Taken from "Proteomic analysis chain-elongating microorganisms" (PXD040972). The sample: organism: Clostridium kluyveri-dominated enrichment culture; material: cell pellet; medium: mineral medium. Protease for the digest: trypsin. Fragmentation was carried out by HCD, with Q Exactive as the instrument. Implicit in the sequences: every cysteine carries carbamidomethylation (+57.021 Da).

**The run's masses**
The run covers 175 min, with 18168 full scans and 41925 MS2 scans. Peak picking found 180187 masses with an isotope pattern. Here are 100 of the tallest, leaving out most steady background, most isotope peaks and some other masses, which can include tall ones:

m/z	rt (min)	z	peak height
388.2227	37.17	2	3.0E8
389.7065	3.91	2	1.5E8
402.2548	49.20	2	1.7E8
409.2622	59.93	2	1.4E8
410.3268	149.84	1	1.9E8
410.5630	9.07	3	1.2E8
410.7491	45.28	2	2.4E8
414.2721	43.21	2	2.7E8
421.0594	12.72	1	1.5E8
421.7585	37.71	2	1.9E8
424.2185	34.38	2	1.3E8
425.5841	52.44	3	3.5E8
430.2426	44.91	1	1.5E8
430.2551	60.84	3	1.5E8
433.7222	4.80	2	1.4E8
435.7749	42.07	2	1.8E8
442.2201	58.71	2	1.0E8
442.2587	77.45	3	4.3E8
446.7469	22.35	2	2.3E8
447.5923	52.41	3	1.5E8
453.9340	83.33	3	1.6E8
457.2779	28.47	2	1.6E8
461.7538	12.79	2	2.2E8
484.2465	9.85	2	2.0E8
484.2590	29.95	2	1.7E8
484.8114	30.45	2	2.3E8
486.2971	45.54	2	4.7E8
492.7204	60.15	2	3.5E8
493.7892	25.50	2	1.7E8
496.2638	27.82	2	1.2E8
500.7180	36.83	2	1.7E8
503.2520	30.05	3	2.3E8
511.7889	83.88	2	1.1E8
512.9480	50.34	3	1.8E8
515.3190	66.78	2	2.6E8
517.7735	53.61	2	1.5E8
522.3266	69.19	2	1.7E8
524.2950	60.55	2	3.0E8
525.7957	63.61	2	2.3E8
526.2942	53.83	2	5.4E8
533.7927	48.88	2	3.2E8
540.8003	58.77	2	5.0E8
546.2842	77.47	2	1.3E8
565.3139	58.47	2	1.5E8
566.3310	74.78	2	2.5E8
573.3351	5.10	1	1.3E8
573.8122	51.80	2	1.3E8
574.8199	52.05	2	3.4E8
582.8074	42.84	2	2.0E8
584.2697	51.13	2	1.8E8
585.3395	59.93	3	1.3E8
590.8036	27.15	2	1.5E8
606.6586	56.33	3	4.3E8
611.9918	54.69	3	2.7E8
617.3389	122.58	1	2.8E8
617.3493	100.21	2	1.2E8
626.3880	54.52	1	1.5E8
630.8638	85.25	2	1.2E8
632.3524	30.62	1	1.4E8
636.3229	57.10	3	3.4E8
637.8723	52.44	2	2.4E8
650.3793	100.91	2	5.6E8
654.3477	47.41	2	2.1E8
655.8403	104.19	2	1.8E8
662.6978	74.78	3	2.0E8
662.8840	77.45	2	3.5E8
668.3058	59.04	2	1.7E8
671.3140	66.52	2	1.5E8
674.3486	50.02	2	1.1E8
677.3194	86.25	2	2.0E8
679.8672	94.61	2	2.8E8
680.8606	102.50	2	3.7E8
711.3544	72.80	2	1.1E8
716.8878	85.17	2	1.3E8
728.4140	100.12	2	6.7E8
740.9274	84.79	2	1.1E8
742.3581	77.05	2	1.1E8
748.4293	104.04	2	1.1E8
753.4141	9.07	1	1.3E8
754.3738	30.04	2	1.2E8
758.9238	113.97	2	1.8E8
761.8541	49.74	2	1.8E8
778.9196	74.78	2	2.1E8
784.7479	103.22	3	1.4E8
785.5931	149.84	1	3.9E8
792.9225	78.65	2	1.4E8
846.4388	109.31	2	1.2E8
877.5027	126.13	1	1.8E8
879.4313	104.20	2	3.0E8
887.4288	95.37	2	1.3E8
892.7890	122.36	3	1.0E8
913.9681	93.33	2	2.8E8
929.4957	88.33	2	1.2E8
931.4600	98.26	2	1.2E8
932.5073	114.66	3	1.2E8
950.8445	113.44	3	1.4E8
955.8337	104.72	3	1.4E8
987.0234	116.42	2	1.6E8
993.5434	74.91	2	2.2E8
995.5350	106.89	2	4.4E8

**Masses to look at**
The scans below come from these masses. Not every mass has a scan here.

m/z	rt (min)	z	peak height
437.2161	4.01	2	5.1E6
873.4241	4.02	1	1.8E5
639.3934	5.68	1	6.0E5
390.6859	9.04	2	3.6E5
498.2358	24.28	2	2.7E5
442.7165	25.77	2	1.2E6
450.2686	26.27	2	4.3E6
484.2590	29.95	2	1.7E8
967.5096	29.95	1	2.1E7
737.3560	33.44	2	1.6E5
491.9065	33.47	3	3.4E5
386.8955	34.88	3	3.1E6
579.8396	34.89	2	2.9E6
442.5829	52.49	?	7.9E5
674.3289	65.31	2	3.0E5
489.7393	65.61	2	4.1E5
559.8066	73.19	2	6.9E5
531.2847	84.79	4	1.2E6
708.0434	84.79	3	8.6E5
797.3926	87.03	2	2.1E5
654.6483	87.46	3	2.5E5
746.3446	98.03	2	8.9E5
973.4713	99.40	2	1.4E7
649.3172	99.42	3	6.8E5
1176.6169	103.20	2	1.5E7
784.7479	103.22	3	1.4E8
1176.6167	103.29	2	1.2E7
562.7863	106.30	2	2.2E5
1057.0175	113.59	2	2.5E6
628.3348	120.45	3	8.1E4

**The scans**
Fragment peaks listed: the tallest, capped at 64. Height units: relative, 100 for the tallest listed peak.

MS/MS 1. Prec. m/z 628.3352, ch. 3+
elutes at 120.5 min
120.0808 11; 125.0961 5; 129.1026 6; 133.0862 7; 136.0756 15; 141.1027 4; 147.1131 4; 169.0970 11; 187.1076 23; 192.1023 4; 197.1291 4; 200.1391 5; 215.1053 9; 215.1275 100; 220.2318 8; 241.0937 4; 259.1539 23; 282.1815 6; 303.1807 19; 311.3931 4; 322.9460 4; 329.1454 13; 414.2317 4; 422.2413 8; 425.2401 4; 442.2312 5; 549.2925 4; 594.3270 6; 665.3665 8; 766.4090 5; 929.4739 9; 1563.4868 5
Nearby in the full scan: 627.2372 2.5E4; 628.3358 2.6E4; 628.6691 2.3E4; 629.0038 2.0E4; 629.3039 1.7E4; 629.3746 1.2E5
Matches:
1. DVNIITNLAYTATAGAFK	0.99
Annotated peaks: y1 147.11 | y4 422.24 | y6 594.33 | y7 665.37 | y8 766.41 | y9 929.47 | b2 215.11 | b3 329.15 | b4 442.23 | y1-18 129.10 | a2 187.11 | Imm-F 120.08 | Imm-Y 136.08

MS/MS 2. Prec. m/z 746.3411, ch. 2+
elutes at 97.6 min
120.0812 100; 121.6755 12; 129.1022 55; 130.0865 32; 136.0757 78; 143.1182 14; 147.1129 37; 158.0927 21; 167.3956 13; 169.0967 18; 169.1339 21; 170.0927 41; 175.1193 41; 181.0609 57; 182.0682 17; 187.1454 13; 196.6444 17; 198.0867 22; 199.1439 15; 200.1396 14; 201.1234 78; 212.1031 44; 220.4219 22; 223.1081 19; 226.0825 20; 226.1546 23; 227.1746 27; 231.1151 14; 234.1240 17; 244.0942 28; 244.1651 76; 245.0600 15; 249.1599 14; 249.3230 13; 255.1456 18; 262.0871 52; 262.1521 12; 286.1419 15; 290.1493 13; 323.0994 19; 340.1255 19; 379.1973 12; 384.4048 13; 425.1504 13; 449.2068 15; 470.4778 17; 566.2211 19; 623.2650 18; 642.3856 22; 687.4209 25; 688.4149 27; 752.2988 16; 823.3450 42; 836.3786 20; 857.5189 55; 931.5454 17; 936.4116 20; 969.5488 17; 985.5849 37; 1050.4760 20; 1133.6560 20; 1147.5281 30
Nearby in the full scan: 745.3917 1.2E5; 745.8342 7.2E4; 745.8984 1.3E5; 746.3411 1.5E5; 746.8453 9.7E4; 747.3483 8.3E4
Matches:
1. DLDPNLAEMAMDR selected as M+1	0.90
Annotated peaks: y1 175.12 | y2 290.15 | y5 623.27 | y6 752.30 | y7 823.35 | y9 1050.48 | y10 1147.53 | y1-17 158.09 | a2 201.12

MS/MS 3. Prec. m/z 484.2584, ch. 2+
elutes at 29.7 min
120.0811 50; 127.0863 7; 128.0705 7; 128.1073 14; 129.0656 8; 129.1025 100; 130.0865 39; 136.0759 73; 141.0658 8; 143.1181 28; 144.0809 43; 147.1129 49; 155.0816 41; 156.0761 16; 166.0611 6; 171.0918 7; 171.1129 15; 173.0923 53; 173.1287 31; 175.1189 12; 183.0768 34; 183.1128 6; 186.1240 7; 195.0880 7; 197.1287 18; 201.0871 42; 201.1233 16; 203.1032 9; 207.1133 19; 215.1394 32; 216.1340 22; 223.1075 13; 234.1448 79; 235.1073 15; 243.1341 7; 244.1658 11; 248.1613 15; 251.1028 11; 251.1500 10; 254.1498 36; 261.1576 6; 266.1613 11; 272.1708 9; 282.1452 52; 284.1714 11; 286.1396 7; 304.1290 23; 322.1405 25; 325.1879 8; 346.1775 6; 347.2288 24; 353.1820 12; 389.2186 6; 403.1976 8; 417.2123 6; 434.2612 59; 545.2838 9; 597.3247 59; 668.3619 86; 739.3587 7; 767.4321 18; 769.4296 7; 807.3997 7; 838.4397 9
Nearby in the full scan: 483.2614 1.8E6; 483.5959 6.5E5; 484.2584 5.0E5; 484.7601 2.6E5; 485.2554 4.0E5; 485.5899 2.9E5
Matches:
1. EAVAYSISK	0.99
Annotated peaks: y1 147.11 | y2 234.14 | y3 347.23 | y4 434.26 | y5 597.32 | y6 668.36 | y7 767.43 | b2 201.09 | y1-18 129.10 | y1-17 130.09 | y2-18 216.13 | b2-18 183.08 | b3-18 282.15 | b4-18 353.18 | a2 173.09 | internal-AV-28 143.12 | internal-AV 171.11 | internal-SI-28 173.13 | internal-SI-18 183.11 | internal-SI 201.12 | internal-AY-28 207.11 | internal-YS-28 223.11 | internal-AY 235.11 | internal-YS 251.10 | internal-AYS-18 304.13 | internal-AYS 322.14 | Imm-Y 136.08

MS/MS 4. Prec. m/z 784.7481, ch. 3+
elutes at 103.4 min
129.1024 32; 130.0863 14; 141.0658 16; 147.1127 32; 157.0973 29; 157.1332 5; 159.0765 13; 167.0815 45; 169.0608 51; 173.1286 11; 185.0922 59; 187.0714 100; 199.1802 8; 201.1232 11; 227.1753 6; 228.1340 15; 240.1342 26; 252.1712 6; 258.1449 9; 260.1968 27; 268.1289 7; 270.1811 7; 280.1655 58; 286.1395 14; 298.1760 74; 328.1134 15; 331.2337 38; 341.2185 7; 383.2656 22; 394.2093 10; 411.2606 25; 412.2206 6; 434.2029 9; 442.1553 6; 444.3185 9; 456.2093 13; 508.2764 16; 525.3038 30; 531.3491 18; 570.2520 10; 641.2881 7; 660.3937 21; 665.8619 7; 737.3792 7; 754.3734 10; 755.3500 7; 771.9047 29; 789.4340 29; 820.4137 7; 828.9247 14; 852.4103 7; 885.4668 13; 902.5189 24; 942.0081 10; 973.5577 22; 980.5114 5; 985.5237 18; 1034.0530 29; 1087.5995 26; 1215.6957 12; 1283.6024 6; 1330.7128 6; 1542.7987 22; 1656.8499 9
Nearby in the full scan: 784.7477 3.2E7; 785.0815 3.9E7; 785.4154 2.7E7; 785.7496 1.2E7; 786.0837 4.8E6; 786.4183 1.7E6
Matches:
1. EGVPSIINPDDKNALEESIALK	0.99
Annotated peaks: y1 147.11 | y2 260.20 | y3 331.23 | y4 444.32 | y5 531.35 | y6 660.39 | y7 789.43 | y8 902.52 | y9 973.56 | y10 1087.60 | y11 1215.70 | y12 1330.71 | y12^2 665.86 | y14 1542.80 | y14^2 771.90 | y15 1656.85 | y15^2 828.92 | y16^2 885.47 | y17^2 942.01 | y18^2 985.52 | y19^2 1034.05 | b2 187.07 | b3 286.14 | y1-18 129.10 | y1-17 130.09 | y15-17^2 820.41 | b2-18 169.06 | b3-18 268.13 | a2 159.08 | a3 258.14 | internal-GV 157.10 | internal-PS-18 167.08 | internal-SI-28 173.13 | internal-PS 185.09 | internal-II-28 199.18 | internal-SI 201.12 | internal-II 227.18 | internal-IN 228.13 | internal-PSI-18 280.17 | internal-PSI 298.18 | internal-PDD 328.11 | internal-IIN 341.22 | internal-PSII 411.26 | internal-NPDD 442.16 | internal-PDDK 456.21 | internal-PSIIN 525.30 | internal-PDDKN 570.25 | internal-PDDKNA 641.29

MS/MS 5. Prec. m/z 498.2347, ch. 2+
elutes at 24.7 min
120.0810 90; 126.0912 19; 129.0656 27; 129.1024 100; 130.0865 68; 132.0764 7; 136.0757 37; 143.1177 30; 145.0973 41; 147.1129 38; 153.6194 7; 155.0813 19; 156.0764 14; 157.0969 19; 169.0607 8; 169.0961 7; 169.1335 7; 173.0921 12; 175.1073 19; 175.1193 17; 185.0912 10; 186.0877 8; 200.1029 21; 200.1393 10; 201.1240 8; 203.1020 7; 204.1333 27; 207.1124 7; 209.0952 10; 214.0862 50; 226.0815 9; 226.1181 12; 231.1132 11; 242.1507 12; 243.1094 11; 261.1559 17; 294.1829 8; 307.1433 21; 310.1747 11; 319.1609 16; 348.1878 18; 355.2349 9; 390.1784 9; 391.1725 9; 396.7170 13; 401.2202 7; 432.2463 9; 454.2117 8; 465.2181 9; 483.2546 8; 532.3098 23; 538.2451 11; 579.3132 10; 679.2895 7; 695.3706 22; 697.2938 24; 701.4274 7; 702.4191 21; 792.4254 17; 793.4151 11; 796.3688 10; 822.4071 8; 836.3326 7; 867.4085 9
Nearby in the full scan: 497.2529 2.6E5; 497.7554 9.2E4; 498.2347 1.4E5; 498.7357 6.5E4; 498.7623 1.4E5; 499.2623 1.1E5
Matches:
1. GAAVENFCK	0.99
Annotated peaks: y1 147.11 | y2 307.14 | y3 454.21 | y5 697.29 | y6 796.37 | y7 867.41 | b2 129.07 | b3 200.10 | y1-18 129.10 | y1-17 130.09 | y5-18 679.29 | internal-AAV 242.15 | Imm-F 120.08

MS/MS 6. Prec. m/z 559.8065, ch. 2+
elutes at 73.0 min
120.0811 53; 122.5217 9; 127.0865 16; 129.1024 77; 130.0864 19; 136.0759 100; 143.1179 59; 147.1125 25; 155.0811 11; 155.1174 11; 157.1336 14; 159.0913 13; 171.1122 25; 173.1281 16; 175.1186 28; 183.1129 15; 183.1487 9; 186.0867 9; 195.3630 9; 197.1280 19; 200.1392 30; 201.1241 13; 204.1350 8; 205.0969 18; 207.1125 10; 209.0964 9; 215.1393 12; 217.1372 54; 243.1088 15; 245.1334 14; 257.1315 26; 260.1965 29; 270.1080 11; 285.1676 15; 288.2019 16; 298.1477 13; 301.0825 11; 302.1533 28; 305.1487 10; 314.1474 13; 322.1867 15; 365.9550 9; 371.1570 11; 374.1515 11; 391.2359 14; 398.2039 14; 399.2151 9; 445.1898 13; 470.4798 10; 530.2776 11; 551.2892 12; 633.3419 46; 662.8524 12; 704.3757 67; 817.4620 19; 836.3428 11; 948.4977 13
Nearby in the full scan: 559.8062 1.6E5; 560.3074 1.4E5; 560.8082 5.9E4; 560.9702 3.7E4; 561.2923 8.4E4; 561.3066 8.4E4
Matches:
1. GIMLAGGGAMLK	0.99
Annotated peaks: y1 147.11 | y2 260.20 | y3 391.24 | y7 633.34 | y8 704.38 | y9 817.46 | y10 948.50 | b2 171.11 | b3 302.15 | y1-18 129.10 | y1-17 130.09 | a2 143.12 | precursor-17^2 551.29 | internal-AGG 186.09 | internal-AGGG 243.11

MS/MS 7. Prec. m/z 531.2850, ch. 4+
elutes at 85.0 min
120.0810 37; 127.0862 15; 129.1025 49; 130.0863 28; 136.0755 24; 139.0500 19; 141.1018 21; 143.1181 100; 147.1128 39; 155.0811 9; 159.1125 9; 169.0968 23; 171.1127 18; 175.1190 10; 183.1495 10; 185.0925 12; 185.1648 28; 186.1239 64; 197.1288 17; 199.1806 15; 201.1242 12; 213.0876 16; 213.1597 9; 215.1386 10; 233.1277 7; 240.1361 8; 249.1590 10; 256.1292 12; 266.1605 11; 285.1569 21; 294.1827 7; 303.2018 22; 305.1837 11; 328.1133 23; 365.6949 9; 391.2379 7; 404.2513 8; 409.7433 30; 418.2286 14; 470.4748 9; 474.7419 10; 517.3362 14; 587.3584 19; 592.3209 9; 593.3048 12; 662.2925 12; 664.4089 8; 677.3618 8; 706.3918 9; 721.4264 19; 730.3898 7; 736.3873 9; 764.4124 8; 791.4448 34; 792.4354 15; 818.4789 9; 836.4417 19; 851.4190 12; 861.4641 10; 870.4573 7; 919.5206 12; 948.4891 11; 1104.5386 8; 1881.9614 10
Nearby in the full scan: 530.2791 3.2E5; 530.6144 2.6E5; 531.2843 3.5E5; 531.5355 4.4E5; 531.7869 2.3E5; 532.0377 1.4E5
Matches:
1. GINVPDDIELHKPYIDGVK	0.99
Annotated peaks: y1 147.11 | y3 303.20 | y4 418.23 | y5^2 266.16 | y8 919.52 | y12^2 706.39 | b2 171.11 | b3 285.16 | y1-18 129.10 | y1-17 130.09 | b11-18^2 593.30 | a2 143.12 | internal-PDD 328.11 | Imm-Y 136.08

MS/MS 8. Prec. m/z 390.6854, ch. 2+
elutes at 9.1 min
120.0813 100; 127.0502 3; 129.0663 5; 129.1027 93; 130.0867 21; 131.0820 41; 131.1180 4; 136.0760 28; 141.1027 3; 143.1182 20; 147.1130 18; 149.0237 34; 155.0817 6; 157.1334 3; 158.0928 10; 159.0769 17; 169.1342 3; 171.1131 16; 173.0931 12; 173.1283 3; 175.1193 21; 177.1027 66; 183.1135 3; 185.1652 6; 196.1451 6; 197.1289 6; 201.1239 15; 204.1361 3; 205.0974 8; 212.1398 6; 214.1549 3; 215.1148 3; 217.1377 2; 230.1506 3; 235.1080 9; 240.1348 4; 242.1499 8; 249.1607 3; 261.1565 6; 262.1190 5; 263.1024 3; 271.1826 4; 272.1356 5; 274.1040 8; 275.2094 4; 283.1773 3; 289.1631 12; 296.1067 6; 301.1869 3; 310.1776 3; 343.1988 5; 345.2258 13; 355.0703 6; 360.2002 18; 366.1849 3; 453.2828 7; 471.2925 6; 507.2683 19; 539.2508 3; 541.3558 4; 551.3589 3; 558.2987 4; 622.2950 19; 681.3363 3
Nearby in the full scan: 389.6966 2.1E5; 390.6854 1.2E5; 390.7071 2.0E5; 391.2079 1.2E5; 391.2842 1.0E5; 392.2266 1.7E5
Matches:
1. SADFAGGR	0.98
Annotated peaks: y1 175.12 | y3 289.16 | y4 360.20 | y5 507.27 | y6 622.30 | b2 159.08 | b3 274.10 | y1-17 158.09 | y2-17 215.11 | y3-17 272.14 | a2 131.08 | Imm-F 120.08

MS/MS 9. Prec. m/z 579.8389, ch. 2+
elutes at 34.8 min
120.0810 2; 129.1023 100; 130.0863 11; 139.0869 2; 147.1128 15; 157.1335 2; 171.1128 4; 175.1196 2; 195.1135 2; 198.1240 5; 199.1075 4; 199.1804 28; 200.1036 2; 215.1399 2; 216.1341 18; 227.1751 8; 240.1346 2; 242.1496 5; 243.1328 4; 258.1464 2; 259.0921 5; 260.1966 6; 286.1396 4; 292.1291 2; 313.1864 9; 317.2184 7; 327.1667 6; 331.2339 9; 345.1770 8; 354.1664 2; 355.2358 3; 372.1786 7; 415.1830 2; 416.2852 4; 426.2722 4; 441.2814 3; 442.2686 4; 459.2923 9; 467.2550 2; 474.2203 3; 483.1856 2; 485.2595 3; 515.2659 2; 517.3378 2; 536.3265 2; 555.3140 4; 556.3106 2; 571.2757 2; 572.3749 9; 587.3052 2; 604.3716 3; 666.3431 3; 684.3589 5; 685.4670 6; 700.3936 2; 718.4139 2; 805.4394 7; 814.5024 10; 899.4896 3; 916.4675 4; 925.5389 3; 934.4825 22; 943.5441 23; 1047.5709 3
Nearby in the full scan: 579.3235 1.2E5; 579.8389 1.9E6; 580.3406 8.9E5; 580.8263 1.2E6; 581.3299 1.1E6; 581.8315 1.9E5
Matches:
1. SKEEIIQAIK	0.99
Annotated peaks: y1 147.11 | y2 260.20 | y3 331.23 | y4 459.29 | y5 572.37 | y6 685.47 | y7 814.50 | y8 943.54 | y9^2 536.33 | b2 216.13 | b3 345.18 | b4 474.22 | b5 587.31 | b6 700.39 | b8 899.49 | y1-18 129.10 | y1-17 130.09 | y4-18 441.28 | y4-17 442.27 | y8-18 925.54 | b2-18 198.12 | b2-17 199.11 | b3-18 327.17 | internal-IQA 313.19 | internal-EEI-18 354.17 | internal-IIQ 355.24 | internal-EEI 372.18 | internal-IIQA 426.27 | internal-EEII 485.26

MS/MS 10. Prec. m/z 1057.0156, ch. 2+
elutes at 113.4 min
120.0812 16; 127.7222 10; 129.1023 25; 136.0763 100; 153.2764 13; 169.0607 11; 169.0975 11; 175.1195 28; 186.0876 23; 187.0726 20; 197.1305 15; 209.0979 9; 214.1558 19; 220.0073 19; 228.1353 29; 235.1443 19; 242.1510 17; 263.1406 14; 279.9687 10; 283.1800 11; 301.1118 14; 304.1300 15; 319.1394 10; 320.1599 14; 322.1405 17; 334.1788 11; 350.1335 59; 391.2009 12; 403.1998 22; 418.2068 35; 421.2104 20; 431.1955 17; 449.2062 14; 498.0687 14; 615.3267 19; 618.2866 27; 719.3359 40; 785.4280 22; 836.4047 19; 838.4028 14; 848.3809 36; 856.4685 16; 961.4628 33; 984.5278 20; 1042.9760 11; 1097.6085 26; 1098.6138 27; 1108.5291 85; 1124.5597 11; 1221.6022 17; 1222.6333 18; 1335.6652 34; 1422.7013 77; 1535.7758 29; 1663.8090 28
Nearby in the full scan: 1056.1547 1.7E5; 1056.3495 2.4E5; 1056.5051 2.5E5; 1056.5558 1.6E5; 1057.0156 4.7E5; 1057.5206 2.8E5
Matches:
1. EGYVQISNIFLETAENER selected as M+1	0.99
Annotated peaks: y1 175.12 | y3 418.21 | y5 618.29 | y6 719.34 | y7 848.38 | y8 961.46 | y9 1108.53 | y10 1221.60 | y11 1335.67 | y12 1422.70 | y13 1535.78 | b2 187.07 | b3 350.13 | b4 449.21 | b2-18 169.06 | b4-18 431.20 | a3 322.14 | a4 421.21 | internal-QI-28 214.16 | internal-VQ 228.14 | internal-YV-28 235.14 | internal-QI 242.15 | internal-YV 263.14 | internal-GYV 320.16 | internal-YVQ 391.20 | Imm-F 120.08 | Imm-Y 136.08

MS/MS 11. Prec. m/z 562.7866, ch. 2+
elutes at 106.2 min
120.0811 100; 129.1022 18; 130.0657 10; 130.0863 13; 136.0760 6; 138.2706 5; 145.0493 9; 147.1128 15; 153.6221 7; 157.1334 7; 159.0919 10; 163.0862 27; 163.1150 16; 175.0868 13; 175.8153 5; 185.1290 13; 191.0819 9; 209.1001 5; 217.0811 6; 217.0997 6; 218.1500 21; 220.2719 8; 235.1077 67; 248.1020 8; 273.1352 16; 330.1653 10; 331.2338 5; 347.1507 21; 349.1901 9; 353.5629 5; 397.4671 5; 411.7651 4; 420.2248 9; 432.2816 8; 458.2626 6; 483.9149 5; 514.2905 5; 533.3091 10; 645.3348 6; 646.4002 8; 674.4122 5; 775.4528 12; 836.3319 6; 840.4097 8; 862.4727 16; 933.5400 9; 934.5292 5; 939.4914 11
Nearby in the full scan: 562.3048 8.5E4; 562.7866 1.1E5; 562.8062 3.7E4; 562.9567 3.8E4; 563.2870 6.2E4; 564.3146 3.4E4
Matches:
1. DFSELIAMAK	0.99
Annotated peaks: y1 147.11 | y2 218.15 | y3 349.19 | y4 420.22 | y5 533.31 | y6 646.40 | y7 775.45 | y8 862.47 | y1-18 129.10 | y1-17 130.09 | a2 235.11 | internal-IA-28 157.13 | internal-IA 185.13 | internal-SE 217.08 | internal-SEL 330.17 | Imm-F 120.08

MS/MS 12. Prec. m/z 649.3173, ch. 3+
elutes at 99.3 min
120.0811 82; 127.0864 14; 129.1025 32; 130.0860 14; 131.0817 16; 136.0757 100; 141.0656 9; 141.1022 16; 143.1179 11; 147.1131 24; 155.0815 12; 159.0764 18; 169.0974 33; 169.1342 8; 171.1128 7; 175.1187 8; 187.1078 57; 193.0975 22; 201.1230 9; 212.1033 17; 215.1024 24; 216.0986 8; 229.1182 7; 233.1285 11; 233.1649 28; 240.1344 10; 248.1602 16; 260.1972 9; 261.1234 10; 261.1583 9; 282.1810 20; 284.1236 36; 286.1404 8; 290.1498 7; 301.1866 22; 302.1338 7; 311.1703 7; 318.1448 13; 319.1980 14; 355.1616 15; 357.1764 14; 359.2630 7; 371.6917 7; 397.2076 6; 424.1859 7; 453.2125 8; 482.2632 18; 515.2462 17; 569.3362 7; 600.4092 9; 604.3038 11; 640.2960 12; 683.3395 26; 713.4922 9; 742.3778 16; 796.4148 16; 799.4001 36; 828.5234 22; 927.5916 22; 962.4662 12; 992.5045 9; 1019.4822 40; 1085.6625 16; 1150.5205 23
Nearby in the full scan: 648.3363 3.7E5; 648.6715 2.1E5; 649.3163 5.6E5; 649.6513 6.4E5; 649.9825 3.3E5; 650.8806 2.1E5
Matches:
1. ASAGLDPAIMGYGPYYATK	0.99
Annotated peaks: y1 147.11 | y2 248.16 | y3 319.20 | y4 482.26 | y6 742.38 | y6^2 371.69 | y7 799.40 | y8 962.47 | y9 1019.48 | y10 1150.52 | b2 159.08 | b6 515.25 | b8 683.34 | b9 796.41 | y1-18 129.10 | y1-17 130.09 | y3-18 301.19 | b2-18 141.07 | b3-18 212.10 | a2 131.08 | internal-SAG 216.10 | internal-PAI 282.18 | internal-DPA 284.12 | internal-GLD 286.14 | internal-YGP 318.14 | internal-AGLD 357.18 | internal-LDPA 397.21 | internal-PYY 424.19 | Imm-Y 136.08

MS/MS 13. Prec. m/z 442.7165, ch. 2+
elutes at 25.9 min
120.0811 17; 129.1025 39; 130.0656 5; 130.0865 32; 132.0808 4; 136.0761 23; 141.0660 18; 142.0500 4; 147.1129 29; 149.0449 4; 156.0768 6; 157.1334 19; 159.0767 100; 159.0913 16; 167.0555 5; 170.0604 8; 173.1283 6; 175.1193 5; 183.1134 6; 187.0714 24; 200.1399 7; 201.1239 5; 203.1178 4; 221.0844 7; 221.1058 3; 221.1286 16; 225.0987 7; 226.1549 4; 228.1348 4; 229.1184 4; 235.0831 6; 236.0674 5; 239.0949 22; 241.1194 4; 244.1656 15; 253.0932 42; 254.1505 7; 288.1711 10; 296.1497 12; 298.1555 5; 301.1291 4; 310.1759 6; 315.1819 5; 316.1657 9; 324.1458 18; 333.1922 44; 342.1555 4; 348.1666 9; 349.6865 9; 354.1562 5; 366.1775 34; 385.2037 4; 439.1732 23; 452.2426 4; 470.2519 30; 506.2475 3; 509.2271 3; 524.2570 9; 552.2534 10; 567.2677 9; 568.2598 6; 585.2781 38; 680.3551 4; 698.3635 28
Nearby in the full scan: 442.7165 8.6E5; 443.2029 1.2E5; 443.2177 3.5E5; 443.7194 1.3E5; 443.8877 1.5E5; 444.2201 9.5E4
Matches:
1. DAIDHWK	0.99
Annotated peaks: y1 147.11 | y2 333.19 | y3 470.25 | y4 585.28 | y5 698.36 | y5^2 349.69 | y6^2 385.20 | b2 187.07 | y1-18 129.10 | y1-17 130.09 | y2-18 315.18 | y2-17 316.17 | y3-18 452.24 | y4-18 567.27 | y5-18 680.36 | a2 159.08 | internal-ID-28 201.12 | internal-DH-28 225.10 | internal-ID 229.12 | internal-DH 253.09 | internal-HW-28 296.15 | internal-HW 324.15 | internal-IDH 366.18 | internal-DHW 439.17 | internal-IDHW 552.25 | Imm-W 159.09

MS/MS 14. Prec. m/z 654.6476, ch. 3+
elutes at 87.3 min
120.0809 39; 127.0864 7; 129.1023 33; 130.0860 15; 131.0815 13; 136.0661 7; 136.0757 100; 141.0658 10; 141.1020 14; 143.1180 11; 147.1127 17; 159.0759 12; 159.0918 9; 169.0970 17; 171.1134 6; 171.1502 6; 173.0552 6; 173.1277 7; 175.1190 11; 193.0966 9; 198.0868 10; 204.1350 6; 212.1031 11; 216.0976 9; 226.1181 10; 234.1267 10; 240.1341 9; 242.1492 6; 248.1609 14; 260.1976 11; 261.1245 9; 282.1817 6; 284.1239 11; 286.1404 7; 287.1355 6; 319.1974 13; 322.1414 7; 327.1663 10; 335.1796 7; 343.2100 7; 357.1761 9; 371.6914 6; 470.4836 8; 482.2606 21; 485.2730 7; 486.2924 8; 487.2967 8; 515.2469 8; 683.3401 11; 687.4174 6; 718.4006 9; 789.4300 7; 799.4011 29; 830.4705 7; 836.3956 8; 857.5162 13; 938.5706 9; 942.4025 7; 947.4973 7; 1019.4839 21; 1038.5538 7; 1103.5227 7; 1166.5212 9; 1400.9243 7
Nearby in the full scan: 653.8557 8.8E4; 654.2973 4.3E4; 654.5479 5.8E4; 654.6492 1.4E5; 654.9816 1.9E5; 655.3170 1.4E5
Against scan 12, the neutral mass is about 15.99 Da heavier. The peaks in common include that scan's b8, y1, y2, y3, y4, y6^2, y7 and y9. Moved by the same mass: scan 12's y10 to 1166.52.
Matches:
1. ASAGLDPAIM[Oxidation]GYGPYYATK	0.99
Annotated peaks: y1 147.11 | y2 248.16 | y3 319.20 | y4 482.26 | y6^2 371.69 | y7 799.40 | y9 1019.48 | y10 1166.52 | b2 159.08 | b4 287.14 | b6 515.25 | b8 683.34 | y1-18 129.10 | y1-17 130.09 | b2-18 141.07 | b3-18 212.10 | a2 131.08 | internal-PA-28 141.10 | internal-GL-28 143.12 | internal-PA 169.10 | internal-GL 171.11 | internal-SAG-18 198.09 | internal-SAG 216.10 | internal-AGL 242.15 | internal-PY 261.12 | internal-PAI 282.18 | internal-DPA 284.12 | internal-GLD 286.14 | internal-AGLD 357.18 | Imm-Y 136.08

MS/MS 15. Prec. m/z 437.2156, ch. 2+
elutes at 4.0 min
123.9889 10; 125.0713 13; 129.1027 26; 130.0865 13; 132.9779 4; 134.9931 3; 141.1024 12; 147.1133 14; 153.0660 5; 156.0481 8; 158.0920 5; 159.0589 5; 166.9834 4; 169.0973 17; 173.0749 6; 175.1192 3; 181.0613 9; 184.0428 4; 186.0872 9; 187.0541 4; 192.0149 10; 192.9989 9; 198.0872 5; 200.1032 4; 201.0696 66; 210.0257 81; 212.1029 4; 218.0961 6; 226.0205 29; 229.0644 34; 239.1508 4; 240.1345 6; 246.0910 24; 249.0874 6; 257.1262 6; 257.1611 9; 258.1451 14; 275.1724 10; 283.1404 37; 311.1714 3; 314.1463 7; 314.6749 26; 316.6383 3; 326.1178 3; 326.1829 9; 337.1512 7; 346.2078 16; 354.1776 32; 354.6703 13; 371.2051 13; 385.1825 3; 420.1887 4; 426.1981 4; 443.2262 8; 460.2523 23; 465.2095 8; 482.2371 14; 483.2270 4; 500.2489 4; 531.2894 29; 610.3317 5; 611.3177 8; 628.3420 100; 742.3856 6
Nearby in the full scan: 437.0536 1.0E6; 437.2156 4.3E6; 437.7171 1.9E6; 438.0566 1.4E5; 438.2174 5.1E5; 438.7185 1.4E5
Matches:
1. MNPANAQK	0.99
Annotated peaks: y1 147.11 | y2 275.17 | y3 346.21 | y4 460.25 | y5 531.29 | y6 628.34 | y6^2 314.67 | y7 742.39 | b2 246.09 | y1-18 129.10 | y1-17 130.09 | y2-18 257.16 | y2-17 258.15 | y4-17 443.23 | y6-17 611.32 | b2-17 229.06 | b3-17 326.12 | a2 218.10 | internal-ANA 257.13 | internal-NPA 283.14 | internal-NAQ 314.15 | internal-PANA 354.18 | internal-ANAQ 385.18 | internal-PANAQ 482.24

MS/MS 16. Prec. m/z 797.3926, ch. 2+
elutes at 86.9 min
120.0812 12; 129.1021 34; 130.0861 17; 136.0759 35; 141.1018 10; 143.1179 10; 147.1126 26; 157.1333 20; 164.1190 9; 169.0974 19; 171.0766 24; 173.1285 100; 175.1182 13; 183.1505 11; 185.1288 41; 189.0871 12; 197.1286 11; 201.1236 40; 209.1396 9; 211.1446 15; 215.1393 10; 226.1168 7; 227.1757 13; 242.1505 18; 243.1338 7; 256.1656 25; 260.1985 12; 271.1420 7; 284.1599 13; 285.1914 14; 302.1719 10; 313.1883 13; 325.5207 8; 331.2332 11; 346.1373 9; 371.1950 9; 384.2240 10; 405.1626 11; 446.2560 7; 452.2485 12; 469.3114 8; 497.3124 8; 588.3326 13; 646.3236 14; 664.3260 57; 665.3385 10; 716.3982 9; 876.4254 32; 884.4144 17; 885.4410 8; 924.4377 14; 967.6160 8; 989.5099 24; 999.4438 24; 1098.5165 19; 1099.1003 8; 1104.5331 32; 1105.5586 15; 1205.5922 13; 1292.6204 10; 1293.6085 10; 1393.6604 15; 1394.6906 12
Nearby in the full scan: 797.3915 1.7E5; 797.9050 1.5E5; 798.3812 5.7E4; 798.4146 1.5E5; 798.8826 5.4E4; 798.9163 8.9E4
Matches:
1. SITSTDICQAADALK	0.99
Annotated peaks: y1 147.11 | y2 260.20 | y3 331.23 | y4 446.26 | y6 588.33 | y7 716.40 | y8 876.43 | y9 989.51 | y10 1104.53 | y11 1205.59 | y12 1292.62 | y13 1393.66 | b2 201.12 | b3 302.17 | y1-18 129.10 | y1-17 130.09 | b3-18 284.16 | b4-18 371.20 | a2 173.13 | internal-QAA 271.14 | internal-TSTD 405.16

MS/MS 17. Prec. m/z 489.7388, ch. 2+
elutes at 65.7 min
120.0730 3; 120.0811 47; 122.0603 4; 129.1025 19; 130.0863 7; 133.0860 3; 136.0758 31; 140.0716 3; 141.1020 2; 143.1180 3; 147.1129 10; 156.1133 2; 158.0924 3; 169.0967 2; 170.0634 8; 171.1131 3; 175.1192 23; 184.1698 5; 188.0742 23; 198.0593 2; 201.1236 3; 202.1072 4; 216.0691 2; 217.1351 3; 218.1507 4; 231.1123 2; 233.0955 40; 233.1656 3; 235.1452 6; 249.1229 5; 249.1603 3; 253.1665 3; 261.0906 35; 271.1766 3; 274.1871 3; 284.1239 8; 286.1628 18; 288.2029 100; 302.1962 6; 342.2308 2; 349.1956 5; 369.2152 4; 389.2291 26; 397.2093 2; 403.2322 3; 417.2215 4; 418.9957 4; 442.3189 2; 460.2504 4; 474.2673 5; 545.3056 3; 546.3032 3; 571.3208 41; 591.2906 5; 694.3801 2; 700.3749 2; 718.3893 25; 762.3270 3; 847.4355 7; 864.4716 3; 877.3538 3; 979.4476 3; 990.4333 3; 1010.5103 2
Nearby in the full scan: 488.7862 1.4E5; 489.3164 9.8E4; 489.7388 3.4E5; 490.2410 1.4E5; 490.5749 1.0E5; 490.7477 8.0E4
Matches:
1. MEFPADIR	0.99
Annotated peaks: y1 175.12 | y2 288.20 | y3 403.23 | y4 474.27 | y5 571.32 | y5^2 286.16 | y6 718.39 | y7 847.44 | b2 261.09 | y1-17 158.09 | y2-17 271.18 | y6-18 700.37 | a2 233.10 | internal-PA-28 141.10 | internal-PA 169.10 | internal-PAD 284.12 | internal-PADI 397.21 | Imm-F 120.08

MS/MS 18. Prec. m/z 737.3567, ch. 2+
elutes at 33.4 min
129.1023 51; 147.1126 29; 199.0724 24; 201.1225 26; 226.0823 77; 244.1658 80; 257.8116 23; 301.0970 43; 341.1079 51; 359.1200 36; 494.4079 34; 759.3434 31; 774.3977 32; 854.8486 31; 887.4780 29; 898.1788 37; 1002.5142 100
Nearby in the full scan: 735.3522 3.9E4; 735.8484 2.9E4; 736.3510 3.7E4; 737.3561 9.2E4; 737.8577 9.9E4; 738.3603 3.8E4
Matches:
1. ENDIDLSDKEAPK	0.99
Annotated peaks: y1 147.11 | y2 244.17 | y7 774.40 | y8 887.48 | y9 1002.51 | b3 359.12 | y1-18 129.10 | b2-18 226.08 | b3-18 341.11 | internal-LS 201.12

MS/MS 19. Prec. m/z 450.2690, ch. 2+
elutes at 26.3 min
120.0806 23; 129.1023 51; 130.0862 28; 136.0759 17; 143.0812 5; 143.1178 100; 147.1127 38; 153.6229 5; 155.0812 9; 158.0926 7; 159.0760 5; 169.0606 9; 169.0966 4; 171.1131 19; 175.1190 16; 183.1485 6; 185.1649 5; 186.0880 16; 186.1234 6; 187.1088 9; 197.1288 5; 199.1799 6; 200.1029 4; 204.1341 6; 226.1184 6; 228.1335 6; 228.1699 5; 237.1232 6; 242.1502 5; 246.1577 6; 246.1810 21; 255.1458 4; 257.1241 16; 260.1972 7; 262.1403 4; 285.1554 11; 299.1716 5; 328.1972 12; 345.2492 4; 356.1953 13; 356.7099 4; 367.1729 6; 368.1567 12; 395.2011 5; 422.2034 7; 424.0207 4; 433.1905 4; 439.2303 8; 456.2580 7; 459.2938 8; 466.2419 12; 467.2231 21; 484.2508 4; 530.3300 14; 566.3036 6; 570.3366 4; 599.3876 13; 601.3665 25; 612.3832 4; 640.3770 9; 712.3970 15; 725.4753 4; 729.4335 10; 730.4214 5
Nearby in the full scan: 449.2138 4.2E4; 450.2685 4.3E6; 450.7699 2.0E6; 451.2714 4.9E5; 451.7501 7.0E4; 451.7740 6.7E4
Matches:
1. GLQAANVVK	0.99
Annotated peaks: y1 147.11 | y2 246.18 | y3 345.25 | y4 459.29 | y5 530.33 | y6 601.37 | b2 171.11 | b3 299.17 | y1-18 129.10 | y1-17 130.09 | y2-18 228.17 | y7-17 712.40 | a2 143.12 | internal-AAN 257.12 | internal-ANV 285.16 | internal-AANV 356.20

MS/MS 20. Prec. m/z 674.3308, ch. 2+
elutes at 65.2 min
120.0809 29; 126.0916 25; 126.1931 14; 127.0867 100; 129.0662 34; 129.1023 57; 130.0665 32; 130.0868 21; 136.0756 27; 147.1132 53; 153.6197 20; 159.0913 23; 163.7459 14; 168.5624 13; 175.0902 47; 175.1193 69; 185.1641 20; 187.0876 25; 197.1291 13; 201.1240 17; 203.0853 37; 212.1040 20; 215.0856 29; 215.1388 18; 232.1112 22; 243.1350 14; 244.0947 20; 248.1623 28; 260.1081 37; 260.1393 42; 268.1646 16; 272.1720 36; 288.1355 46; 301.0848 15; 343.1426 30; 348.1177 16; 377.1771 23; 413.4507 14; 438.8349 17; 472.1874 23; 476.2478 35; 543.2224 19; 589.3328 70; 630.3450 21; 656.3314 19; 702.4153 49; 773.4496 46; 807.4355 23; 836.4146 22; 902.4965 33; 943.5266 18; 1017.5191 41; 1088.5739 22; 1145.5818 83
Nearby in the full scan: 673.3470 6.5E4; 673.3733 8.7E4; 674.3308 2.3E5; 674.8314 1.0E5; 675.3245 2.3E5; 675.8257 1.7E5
Matches:
1. AMGADEAILVSDR	0.99
Annotated peaks: y1 175.12 | y3 377.18 | y4 476.25 | y5 589.33 | y6 702.42 | y7 773.45 | y8 902.50 | y9 1017.52 | y11 1145.58 | b2 203.09 | b3 260.11 | a2 175.09 | a3 232.11 | internal-GAD 244.09

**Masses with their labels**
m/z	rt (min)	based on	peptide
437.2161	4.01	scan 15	MNPANAQK
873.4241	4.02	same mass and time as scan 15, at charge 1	MNPANAQK
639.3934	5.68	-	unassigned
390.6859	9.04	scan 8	SADFAGGR
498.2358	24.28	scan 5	GAAVENFCK
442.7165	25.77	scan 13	DAIDHWK
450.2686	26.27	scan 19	GLQAANVVK
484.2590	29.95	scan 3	EAVAYSISK
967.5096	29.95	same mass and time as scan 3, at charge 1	EAVAYSISK
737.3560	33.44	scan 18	ENDIDLSDKEAPK
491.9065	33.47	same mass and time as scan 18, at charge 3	ENDIDLSDKEAPK
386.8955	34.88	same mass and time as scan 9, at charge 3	SKEEIIQAIK
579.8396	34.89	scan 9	SKEEIIQAIK
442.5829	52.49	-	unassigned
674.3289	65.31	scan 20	AMGADEAILVSDR
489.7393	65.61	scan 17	MEFPADIR
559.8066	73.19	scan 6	GIMLAGGGAMLK
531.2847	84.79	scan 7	GINVPDDIELHKPYIDGVK
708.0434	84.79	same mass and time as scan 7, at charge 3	GINVPDDIELHKPYIDGVK
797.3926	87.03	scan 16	SITSTDICQAADALK
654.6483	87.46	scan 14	ASAGLDPAIM[Oxidation]GYGPYYATK
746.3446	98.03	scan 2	DLDPNLAEMAMDR selected as M+1
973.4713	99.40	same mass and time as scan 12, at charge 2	ASAGLDPAIMGYGPYYATK
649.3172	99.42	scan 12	ASAGLDPAIMGYGPYYATK
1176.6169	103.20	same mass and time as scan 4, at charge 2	EGVPSIINPDDKNALEESIALK
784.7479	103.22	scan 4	EGVPSIINPDDKNALEESIALK
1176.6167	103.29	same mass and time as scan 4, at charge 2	EGVPSIINPDDKNALEESIALK
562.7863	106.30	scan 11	DFSELIAMAK
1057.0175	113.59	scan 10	EGYVQISNIFLETAENER selected as M+1
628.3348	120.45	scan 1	DVNIITNLAYTATAGAFK